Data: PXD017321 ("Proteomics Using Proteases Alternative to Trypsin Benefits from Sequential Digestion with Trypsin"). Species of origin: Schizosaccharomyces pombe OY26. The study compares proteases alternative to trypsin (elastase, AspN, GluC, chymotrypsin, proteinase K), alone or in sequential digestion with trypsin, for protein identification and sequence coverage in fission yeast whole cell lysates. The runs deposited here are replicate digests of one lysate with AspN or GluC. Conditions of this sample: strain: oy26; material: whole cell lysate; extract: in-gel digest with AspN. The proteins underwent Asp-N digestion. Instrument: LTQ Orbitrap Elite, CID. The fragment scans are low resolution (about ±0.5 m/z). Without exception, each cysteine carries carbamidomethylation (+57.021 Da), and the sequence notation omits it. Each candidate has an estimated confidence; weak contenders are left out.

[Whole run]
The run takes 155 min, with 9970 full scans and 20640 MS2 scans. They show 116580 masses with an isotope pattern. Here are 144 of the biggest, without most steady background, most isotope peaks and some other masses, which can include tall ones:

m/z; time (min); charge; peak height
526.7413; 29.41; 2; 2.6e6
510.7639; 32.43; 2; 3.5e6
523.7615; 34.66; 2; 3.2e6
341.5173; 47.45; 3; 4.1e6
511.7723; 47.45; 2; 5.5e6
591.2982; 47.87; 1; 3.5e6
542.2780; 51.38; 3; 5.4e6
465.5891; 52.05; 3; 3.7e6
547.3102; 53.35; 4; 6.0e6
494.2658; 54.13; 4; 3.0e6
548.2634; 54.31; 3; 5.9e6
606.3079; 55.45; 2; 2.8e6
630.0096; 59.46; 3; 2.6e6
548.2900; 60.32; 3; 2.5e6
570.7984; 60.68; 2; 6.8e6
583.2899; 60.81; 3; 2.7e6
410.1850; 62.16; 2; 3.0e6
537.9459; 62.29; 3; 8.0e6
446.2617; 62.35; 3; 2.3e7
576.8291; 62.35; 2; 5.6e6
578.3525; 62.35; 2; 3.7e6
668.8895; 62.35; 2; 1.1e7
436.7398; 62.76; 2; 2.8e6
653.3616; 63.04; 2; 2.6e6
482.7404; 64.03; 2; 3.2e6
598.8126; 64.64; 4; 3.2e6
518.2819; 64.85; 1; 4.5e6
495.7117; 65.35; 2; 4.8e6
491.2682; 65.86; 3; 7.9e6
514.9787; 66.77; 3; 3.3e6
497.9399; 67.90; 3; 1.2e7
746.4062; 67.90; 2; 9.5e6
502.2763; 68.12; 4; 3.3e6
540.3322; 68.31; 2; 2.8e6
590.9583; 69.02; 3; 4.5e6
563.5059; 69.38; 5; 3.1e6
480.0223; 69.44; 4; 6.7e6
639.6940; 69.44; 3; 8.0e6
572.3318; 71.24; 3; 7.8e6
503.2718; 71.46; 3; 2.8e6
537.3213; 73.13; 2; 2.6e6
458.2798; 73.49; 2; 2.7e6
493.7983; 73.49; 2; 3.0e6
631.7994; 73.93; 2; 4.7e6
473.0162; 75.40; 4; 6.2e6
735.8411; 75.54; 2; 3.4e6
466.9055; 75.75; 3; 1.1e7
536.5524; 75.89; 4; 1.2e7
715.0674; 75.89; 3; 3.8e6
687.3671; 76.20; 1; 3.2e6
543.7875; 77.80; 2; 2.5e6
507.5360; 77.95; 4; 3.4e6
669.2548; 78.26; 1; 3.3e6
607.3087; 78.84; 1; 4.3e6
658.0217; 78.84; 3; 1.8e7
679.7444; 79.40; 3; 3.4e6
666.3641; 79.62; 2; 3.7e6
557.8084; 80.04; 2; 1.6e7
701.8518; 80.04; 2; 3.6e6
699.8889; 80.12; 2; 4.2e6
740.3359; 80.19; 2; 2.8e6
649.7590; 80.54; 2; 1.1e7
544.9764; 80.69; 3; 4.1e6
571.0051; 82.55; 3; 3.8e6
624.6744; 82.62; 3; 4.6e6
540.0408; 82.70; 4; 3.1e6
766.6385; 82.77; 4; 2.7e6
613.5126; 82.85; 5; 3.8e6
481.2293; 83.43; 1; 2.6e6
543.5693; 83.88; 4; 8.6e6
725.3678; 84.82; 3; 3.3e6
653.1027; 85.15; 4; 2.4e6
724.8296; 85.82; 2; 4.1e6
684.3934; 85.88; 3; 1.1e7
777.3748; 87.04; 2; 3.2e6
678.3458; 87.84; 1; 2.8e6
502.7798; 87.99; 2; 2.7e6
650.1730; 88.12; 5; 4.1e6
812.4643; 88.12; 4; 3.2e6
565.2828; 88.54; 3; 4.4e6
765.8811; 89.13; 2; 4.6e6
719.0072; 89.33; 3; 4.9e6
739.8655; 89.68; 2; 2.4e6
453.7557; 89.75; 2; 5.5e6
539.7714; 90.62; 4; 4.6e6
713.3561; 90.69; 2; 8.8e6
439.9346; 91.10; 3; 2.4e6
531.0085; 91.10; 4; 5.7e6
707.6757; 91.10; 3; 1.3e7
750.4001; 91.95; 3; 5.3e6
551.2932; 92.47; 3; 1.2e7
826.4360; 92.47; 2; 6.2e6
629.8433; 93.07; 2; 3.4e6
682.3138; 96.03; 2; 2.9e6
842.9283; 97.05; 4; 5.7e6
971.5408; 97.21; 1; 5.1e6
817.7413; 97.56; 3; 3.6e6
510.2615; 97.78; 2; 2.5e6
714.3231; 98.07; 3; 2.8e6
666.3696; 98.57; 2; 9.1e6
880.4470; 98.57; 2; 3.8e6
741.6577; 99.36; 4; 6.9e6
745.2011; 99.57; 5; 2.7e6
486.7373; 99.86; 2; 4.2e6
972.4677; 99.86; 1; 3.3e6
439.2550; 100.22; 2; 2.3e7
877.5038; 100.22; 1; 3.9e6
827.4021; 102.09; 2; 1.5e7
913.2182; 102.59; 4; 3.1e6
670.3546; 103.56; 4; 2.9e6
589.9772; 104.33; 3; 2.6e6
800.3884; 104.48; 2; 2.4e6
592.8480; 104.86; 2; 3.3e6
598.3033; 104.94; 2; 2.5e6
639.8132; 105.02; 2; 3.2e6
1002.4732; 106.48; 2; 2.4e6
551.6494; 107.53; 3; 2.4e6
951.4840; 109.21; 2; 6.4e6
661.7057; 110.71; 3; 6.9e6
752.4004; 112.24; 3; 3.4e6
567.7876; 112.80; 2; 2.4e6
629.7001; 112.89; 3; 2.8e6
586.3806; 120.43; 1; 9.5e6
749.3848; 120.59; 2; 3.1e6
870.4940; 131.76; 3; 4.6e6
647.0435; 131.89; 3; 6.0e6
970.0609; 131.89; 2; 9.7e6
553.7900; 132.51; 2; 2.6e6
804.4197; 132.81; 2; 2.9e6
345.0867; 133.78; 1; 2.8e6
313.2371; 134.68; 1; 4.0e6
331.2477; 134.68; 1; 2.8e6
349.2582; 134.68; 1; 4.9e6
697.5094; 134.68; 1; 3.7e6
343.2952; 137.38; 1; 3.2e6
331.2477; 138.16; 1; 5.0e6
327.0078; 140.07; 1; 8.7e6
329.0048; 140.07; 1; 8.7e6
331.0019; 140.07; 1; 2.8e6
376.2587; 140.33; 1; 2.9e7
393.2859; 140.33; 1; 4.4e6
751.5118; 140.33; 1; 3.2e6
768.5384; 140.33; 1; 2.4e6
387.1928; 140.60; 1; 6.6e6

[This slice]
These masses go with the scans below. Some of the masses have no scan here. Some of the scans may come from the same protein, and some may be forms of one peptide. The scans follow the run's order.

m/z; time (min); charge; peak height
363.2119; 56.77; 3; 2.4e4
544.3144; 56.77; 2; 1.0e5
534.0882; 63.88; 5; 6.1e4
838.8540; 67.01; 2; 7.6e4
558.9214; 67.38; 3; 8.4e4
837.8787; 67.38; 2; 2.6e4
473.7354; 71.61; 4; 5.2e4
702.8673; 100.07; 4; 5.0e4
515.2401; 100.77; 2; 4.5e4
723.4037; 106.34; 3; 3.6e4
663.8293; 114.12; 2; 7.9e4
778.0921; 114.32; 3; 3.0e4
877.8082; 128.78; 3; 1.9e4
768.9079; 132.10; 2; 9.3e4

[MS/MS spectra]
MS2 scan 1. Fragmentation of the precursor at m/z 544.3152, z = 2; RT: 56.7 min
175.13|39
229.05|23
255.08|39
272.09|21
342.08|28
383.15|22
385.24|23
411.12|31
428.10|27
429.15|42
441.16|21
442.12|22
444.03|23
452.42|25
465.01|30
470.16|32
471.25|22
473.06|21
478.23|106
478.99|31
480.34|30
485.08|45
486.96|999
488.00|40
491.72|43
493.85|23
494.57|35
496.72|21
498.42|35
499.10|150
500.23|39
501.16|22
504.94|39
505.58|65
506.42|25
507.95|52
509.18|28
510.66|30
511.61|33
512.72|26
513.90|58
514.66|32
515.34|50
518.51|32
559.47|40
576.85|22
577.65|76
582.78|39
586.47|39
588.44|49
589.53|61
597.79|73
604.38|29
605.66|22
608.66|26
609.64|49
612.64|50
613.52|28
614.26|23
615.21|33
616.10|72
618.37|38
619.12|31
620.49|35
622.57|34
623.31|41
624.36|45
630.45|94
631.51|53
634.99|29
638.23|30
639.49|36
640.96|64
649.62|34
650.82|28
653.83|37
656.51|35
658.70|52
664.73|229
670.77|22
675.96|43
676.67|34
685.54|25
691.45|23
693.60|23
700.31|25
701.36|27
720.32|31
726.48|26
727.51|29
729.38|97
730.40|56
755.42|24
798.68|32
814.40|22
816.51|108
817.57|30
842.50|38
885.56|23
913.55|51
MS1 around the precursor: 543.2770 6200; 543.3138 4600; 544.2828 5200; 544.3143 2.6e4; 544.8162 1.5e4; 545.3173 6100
Peptide: DRSVTGLIAR (confident, 99%)
Source protein: Phosphoribosylformylglycinamidine synthase (ade3, O14228)
Fragment assignments: 486.96 y9 2+, 816.51 y8, 478.23 y9-H2O 2+ or y9-NH3 2+, 729.38 b7 or y7, 630.45 y6, 913.55 b9, 255.08 b2-NH3, 175.13 y1, 842.50 b8, 817.57 y8 isotope, 272.09 b2

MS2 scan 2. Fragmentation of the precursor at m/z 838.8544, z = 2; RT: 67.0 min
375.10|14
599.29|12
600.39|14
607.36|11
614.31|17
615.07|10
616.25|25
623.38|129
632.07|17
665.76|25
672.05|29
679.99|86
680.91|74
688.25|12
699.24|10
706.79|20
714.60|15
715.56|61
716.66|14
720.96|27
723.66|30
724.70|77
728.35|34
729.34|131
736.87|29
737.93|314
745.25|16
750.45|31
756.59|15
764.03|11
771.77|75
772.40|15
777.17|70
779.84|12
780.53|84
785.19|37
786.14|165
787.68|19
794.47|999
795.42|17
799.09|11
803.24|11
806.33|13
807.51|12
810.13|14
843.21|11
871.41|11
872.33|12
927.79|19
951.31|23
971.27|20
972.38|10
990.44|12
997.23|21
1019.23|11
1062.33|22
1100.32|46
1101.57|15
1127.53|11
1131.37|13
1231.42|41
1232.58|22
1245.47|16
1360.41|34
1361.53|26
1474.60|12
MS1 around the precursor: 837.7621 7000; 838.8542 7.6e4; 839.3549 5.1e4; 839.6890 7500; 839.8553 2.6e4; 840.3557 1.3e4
Peptide: DNPECARQEMENIA (confident, 99%)
Source protein: Phosphoribosylformylglycinamidine synthase (ade3, O14228)
Fragment assignments: 794.47 b13 2+, 737.93 b12 2+, 1100.32 b9, 1231.42 b10, 1360.41 b11, 1361.53 b11 isotope, 616.25 b5, 1232.58 b10 isotope

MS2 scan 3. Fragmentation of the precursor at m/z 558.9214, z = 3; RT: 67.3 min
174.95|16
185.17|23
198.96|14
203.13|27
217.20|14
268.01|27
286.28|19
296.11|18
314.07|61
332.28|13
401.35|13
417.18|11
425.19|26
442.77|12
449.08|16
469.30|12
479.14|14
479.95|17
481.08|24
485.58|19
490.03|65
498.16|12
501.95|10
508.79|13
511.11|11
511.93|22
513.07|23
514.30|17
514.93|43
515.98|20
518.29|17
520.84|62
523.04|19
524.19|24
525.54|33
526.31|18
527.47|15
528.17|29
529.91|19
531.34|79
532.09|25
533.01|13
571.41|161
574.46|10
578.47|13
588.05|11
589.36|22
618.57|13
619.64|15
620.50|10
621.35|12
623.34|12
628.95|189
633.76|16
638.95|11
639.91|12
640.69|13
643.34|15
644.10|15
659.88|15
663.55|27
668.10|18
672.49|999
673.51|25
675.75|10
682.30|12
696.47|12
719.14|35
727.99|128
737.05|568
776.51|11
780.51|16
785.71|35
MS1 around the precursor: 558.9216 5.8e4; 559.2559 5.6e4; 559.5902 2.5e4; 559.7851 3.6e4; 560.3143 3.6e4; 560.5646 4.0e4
Peptide: DSESDYEQFKKEGL (confident, 99%)
Source protein: Phosphoribosylformylglycinamidine synthase (ade3, O14228)
Fragment assignments: 672.49 y11 2+, 737.05 y12 2+, 628.95 y10 2+, 571.41 y9 2+, 727.99 y12-H2O 2+, 490.03 y8 2+, 314.07 b3-H2O, 203.13 b2, 425.19 y7 2+

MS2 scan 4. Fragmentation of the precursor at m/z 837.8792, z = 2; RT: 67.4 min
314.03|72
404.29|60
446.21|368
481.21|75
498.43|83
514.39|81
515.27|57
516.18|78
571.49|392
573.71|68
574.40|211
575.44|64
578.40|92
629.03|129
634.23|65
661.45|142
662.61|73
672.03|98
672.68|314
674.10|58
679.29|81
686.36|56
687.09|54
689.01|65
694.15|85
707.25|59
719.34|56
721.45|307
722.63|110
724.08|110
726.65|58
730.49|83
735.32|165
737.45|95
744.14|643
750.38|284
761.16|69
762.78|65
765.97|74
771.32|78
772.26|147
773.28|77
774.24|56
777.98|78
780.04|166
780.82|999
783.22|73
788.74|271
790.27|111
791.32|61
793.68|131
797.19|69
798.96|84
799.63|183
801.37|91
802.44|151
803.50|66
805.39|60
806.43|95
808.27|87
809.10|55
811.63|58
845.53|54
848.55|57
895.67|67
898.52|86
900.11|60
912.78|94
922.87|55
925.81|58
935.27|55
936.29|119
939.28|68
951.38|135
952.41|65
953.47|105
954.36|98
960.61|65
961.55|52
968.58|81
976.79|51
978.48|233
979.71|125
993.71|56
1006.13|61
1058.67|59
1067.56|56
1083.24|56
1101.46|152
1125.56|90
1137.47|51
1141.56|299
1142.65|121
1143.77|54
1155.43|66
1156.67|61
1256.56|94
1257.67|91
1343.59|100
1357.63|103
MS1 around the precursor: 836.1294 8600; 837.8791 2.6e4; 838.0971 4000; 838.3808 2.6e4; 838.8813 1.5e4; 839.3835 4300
The same neutral mass as scan 3, at another charge and at about the same time. The peaks in common include that scan's y9 2+, y10 2+ and y11 2+.
Peptide: DSESDYEQFKKEGL (confident, 99%)
Source protein: Phosphoribosylformylglycinamidine synthase (ade3, O14228)
Fragment assignments: 780.82 y13 2+, 744.14 b12 2+, 571.49 y9 2+, 446.21 y4, 672.68 y11 2+, 721.45 y6, 1141.56 y9, 978.48 y8, 574.40 y5, 1101.46 b9, 629.03 y10 2+, 1142.65 y9 isotope, 936.29 b8-H2O, 722.63 y6 isotope, 1357.63 b11, 1343.59 y11, 1256.56 y10, 1257.67 y10 isotope, 808.27 b7-H2O, 679.29 b6-H2O or b11 2+, 516.18 b5-H2O, 314.03 b3-H2O, 960.61 y8-H2O, 575.44 y5 isotope, 809.10 b7-H2O isotope

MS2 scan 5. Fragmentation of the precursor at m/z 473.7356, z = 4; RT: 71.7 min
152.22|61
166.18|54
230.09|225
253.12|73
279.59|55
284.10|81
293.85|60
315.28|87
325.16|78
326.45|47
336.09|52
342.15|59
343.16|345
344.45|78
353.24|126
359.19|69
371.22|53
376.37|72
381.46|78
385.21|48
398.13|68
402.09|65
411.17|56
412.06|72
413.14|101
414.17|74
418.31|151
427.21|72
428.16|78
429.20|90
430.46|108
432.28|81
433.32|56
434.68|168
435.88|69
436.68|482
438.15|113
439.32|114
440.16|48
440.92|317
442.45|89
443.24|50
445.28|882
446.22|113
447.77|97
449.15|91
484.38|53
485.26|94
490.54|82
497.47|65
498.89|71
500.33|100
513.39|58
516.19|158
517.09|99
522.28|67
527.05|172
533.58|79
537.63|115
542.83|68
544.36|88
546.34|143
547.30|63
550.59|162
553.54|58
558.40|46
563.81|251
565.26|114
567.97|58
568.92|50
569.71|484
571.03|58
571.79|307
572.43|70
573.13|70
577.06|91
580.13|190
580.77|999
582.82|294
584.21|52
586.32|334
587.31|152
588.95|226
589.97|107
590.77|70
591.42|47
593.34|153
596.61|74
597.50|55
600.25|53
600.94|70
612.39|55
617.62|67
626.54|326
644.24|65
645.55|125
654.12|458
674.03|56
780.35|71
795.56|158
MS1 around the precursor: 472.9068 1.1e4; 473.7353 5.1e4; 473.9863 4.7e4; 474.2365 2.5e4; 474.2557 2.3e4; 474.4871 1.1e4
Peptide: DARNEFYRFFNERK (confident, 99%)
Source protein: Phosphoribosylformylglycinamidine synthase (ade3, O14228)
Fragment assignments: 580.77 y8 2+, 569.71 y12 3+, 436.68 y9 3+, 654.12 y9 2+, 343.16 b3, 586.32 b5, 527.05 b8 2+, 795.56 b12 2+, 593.34 y13 3+, 587.31 b5 isotope, 546.34 y4, 439.32 b4-H2O, 315.28 a3, 432.28 y3, 547.30 y4 isotope

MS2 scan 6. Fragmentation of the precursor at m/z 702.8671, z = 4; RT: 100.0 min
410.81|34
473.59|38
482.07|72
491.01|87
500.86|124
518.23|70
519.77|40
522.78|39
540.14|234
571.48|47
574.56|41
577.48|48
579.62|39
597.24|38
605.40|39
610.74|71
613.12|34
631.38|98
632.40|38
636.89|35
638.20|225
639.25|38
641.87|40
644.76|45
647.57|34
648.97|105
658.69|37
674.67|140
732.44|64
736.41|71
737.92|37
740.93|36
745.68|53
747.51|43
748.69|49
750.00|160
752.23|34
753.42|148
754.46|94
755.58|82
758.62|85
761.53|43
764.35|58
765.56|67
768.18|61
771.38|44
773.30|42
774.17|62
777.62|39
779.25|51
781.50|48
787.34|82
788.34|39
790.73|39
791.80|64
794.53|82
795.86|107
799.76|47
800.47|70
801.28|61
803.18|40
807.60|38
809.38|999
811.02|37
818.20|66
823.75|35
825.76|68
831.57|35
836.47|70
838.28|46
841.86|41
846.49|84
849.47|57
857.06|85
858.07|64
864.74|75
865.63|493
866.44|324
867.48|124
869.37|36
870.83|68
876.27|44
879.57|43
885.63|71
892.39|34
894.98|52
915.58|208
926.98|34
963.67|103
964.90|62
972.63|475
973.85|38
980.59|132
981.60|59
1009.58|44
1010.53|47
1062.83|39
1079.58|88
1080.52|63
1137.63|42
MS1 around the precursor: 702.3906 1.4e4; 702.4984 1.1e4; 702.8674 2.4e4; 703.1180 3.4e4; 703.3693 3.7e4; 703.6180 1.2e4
Peptide: DTFKNFINVITQLHKTNYIQAYH (confident, 99%)
Source protein: Phosphoribosylformylglycinamidine synthase (ade3, O14228)
Fragment assignments: 809.38 y13 2+, 865.63 y14 2+, 753.42 b6, 980.59 b8, 631.38 y5, 754.46 b6 isotope, 1079.58 b9, 491.01 b8 2+, 758.62 y12 2+, 794.53 y6, 518.23 y4, 1080.52 b9 isotope, 981.60 b8 isotope, 1009.58 y8, 1137.63 y9, 632.40 y5 isotope

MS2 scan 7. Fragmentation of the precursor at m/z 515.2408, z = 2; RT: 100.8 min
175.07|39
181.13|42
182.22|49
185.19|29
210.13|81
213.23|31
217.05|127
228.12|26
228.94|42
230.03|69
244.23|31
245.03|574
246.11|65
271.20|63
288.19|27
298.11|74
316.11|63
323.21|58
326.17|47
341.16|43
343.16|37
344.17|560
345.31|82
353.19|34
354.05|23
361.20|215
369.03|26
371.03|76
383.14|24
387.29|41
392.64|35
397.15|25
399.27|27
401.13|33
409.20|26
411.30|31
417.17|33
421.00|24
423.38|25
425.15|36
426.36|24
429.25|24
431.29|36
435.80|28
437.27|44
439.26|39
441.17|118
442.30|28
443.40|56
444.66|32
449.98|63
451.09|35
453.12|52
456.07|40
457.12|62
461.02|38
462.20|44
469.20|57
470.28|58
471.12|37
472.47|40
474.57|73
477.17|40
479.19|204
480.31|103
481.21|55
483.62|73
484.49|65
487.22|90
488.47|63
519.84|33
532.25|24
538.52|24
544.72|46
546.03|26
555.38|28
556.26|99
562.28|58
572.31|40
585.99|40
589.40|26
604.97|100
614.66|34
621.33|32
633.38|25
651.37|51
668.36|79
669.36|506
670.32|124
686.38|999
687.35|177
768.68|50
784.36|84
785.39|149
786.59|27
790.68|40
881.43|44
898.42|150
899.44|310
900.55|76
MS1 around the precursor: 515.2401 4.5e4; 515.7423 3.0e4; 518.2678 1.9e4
Peptide: DEVPDLDNL (confident, 99%)
Source protein: Phosphoribosylformylglycinamidine synthase (ade3, O14228)
Fragment assignments: 686.38 y6, 245.03 b2, 344.17 b3, 669.36 b6, 361.20 y3, 687.35 y6 isotope, 898.42 b8, 785.39 y7, 217.05 a2, 670.32 b6 isotope, 441.17 b4, 556.26 b5, 784.36 b7, 668.36 y6-H2O, 651.37 b6-H2O, 326.17 b3-H2O, 881.43 b8-NH3, 572.31 y5-NH3, 343.16 y3-H2O, 442.30 b4 isotope, 786.59 y7 isotope, 589.40 y5

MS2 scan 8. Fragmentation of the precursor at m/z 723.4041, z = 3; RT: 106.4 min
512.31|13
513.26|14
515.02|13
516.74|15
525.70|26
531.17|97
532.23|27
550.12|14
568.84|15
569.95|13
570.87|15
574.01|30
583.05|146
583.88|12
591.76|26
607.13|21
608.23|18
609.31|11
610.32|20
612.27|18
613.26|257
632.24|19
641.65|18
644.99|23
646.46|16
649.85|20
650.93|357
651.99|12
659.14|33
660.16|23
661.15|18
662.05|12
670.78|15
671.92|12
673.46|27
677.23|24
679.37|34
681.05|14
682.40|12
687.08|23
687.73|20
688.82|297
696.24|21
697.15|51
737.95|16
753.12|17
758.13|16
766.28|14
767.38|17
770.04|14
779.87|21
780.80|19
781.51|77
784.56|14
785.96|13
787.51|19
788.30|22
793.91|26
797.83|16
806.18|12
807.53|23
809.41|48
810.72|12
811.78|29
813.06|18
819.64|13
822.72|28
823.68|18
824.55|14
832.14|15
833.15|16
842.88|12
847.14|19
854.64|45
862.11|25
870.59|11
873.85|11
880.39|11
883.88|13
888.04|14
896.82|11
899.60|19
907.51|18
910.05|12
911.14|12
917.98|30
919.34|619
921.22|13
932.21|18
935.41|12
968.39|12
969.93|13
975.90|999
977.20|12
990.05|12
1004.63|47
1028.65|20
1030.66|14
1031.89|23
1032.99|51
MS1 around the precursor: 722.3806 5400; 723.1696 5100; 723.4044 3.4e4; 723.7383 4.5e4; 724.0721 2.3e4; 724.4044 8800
Peptide: DPKLGNAINKLPGLEFEIIS (confident, 99%)
Source protein: Nucleolar protein 58 (nop58, Q9P7S7)
Fragment assignments: 975.90 b18 2+, 919.34 b17 2+, 650.93 b18 3+ or b13-H2O 2+, 688.82 b19 3+, 613.26 b17 3+, 583.05 b11 2+, 809.41 b8, 1004.63 y9, 854.64 b16 2+, 696.24 b7

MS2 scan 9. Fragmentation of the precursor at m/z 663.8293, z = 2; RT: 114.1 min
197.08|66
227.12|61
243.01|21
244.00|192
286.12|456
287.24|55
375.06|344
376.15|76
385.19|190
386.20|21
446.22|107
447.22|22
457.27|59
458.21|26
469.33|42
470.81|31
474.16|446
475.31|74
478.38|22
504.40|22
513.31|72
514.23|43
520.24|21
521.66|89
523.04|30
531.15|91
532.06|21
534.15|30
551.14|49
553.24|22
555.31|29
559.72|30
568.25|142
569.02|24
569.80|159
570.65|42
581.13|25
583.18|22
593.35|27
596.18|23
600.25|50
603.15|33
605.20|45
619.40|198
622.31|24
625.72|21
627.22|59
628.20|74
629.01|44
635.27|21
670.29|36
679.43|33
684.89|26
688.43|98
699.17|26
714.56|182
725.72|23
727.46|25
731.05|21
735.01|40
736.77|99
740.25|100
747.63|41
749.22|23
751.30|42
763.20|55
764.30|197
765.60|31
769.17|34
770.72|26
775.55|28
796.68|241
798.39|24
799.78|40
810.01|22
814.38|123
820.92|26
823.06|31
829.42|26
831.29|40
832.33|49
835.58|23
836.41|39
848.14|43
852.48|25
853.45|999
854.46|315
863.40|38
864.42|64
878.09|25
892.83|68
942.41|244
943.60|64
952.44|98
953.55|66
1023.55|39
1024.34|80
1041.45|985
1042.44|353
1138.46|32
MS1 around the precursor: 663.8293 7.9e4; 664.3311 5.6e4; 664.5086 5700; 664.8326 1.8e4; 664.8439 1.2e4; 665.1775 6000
Peptide: DQMVGPWQVPVA (confident, 99%)
Source protein: Phosphoribosylformylglycinamidine synthase (ade3, O14228)
Fragment assignments: 853.45 y8, 1041.45 b9, 286.12 y3, 474.16 b4, 1042.44 b9 isotope, 375.06 b3, 854.46 y8 isotope, 942.41 b8, 244.00 b2, 385.19 y4, 814.38 b7, 446.22 a4, 952.44 y9, 531.15 b5, 1024.34 b9-NH3, 376.15 b3 isotope, 475.31 b4 isotope, 628.20 b6, 953.55 y9 isotope, 943.60 b8 isotope, 227.12 b2-NH3, 600.25 a6, 836.41 y8-NH3, 1138.46 b10, 386.20 y4 isotope, 532.06 b5 isotope

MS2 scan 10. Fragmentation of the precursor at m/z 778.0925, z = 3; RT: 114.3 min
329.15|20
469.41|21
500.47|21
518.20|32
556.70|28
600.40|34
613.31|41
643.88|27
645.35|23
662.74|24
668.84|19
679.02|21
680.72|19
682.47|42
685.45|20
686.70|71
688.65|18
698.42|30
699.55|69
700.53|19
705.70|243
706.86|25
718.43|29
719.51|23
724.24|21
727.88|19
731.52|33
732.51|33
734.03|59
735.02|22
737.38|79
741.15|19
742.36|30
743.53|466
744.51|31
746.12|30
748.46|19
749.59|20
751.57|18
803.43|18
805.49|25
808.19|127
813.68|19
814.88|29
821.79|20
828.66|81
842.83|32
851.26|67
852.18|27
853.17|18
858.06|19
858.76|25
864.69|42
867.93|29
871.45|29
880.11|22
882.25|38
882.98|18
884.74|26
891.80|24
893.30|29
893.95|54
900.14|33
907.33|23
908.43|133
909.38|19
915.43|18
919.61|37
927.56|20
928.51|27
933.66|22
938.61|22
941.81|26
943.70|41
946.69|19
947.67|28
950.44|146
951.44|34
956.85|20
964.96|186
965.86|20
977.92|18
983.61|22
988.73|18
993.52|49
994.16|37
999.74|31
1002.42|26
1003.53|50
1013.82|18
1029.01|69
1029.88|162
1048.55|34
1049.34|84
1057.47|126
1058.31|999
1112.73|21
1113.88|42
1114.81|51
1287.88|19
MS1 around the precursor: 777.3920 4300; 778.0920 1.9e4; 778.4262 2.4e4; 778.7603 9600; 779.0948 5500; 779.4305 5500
Peptide: DNVSALVEGKVSSKLSSLLEGLS (confident, 99%)
Source protein: Nucleolar protein 58 (nop58, Q9P7S7)
Fragment assignments: 743.53 b22 3+, 705.70 b21 3+, 964.96 b19 2+, 950.44 y19-H2O 2+ or y19-NH3 2+, 908.43 b18 2+, 808.19 b16 2+, 1057.47 b21 2+, 828.66 b8, 518.20 y5, 718.43 y7, 805.49 y8, 1112.73 b11

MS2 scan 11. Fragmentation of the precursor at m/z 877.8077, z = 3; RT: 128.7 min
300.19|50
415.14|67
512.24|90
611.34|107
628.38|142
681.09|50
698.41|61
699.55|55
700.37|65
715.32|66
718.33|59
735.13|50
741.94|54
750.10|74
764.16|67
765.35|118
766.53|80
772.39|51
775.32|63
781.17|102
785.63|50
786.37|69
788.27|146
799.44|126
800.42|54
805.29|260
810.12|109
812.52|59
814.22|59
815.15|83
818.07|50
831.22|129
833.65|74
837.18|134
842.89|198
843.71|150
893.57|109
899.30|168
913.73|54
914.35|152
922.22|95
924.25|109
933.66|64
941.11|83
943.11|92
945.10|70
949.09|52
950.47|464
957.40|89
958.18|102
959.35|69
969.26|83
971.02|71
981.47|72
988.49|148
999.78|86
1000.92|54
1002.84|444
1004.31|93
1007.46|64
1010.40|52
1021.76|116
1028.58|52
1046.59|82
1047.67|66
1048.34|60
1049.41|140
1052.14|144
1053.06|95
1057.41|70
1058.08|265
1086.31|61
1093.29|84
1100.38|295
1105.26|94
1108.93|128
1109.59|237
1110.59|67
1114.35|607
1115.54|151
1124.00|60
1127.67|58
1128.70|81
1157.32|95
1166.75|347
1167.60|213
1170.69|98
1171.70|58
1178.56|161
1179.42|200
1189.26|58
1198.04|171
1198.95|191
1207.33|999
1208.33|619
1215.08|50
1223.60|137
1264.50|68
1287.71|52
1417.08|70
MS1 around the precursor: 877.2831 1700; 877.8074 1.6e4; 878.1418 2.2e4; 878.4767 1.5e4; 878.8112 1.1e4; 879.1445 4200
Compared with scan 10, the neutral mass is about 299.15 Da heavier. The peaks in common include scan 10's y7 and y8. Shifted by that mass, divided by the ion's charge: scan 10's b16 2+ to 957.40 (b19 2+ here), b19 2+ to 1114.35 (b22 2+ here), b21 2+ to 1207.33 (b24 2+ here), b22 3+ to 842.89 (b25 3+ here).
Peptide: DALDNVSALVEGKVSSKLSSLLEGLS (confident, 99%)
Source protein: Nucleolar protein 58 (nop58, Q9P7S7)
Fragment assignments: 1207.33 b24 2+, 1114.35 b22 2+, 950.47 y19-NH3 2+ or y19-H2O 2+, 1002.84 y20 2+, 1166.75 y23 2+, 805.29 y8, 842.89 b25 3+, 1198.04 b24-H2O 2+, 899.30 b9, 1178.56 b23 2+, 914.35 b18 2+ or y18-H2O 2+, 1052.14 y21 2+, 628.38 b6, 1223.60 y24 2+, 1108.93 y22 2+, 957.40 b19 2+, 1046.59 y10, 981.47 b10-NH3, 1057.41 b21 2+, 786.37 b8, 415.14 b4, 1047.67 y10 isotope, 700.37 y7-H2O, 718.33 y7, 1028.58 y10-H2O, 300.19 b3

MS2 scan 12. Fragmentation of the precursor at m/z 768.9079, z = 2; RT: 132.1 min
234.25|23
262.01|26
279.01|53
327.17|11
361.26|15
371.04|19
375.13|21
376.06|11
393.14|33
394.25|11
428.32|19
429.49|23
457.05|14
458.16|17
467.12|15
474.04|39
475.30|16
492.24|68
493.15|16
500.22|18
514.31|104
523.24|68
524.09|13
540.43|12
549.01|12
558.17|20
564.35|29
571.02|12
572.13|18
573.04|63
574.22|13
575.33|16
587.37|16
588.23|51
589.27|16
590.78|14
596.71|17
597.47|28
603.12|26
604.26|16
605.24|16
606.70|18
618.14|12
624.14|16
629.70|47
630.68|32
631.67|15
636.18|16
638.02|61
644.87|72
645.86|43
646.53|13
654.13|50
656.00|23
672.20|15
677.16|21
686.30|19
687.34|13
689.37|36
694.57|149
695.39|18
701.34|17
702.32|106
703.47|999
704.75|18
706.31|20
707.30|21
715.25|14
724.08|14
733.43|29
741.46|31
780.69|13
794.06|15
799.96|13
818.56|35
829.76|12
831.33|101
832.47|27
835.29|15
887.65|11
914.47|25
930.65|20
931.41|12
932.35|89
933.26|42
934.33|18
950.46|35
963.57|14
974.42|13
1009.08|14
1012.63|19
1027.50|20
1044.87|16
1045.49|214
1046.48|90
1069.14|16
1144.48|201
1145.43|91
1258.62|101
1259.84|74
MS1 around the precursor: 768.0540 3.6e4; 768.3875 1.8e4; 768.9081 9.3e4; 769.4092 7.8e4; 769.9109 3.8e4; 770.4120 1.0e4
Peptide: DVRTMVETIVNFI (confident, 99%)
Source protein: Putative purine nucleoside phosphorylase (SPAC1805.16c, Q9UTG1)
Fragment assignments: 703.47 b12 2+, 1045.49 b9, 1144.48 b10, 702.32 b6, 514.31 b9-H2O 2+, 1258.62 b11, 831.33 b7, 1145.43 b10 isotope, 1046.48 b9 isotope, 932.35 b8, 523.24 b9 2+, 492.24 y4, 279.01 y2, 588.23 y5-NH3, 933.26 b8 isotope, 689.37 y6-NH3, 393.14 y3, 832.47 b7 isotope, 603.12 b5, 914.47 b8-H2O, 375.13 y3-H2O, 493.15 y4 isotope, 589.27 y5-NH3 isotope, 394.25 y3 isotope

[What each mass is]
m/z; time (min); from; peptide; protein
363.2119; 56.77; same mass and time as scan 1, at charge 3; DRSVTGLIAR; ade3
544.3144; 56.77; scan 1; DRSVTGLIAR; ade3
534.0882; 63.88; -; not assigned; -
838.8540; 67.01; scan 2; DNPECARQEMENIA; ade3
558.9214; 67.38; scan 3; DSESDYEQFKKEGL; ade3
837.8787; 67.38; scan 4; DSESDYEQFKKEGL; ade3
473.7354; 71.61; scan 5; DARNEFYRFFNERK; ade3
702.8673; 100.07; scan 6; DTFKNFINVITQLHKTNYIQAYH; ade3
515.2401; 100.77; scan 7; DEVPDLDNL; ade3
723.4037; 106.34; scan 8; DPKLGNAINKLPGLEFEIIS; nop58
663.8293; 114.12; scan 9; DQMVGPWQVPVA; ade3
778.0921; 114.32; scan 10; DNVSALVEGKVSSKLSSLLEGLS; nop58
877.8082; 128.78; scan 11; DALDNVSALVEGKVSSKLSSLLEGLS; nop58
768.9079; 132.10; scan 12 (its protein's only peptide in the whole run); DVRTMVETIVNFI; SPAC1805.16c (rests on one peptide)

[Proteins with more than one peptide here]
- Scans 1, 2, 3, 4, 5, 6, 7 and 9: 7 peptides of Phosphoribosylformylglycinamidine synthase (ade3, O14228). These scans cover residues 670-691, 871-902, 1018-1031, 1135-1148 and 1228-1241 of its 1323 residues.
- Scans 8, 10 and 11: 3 peptides of Nucleolar protein 58 (nop58, Q9P7S7). These scans cover residues 54-79 and 90-109 of its 508 residues.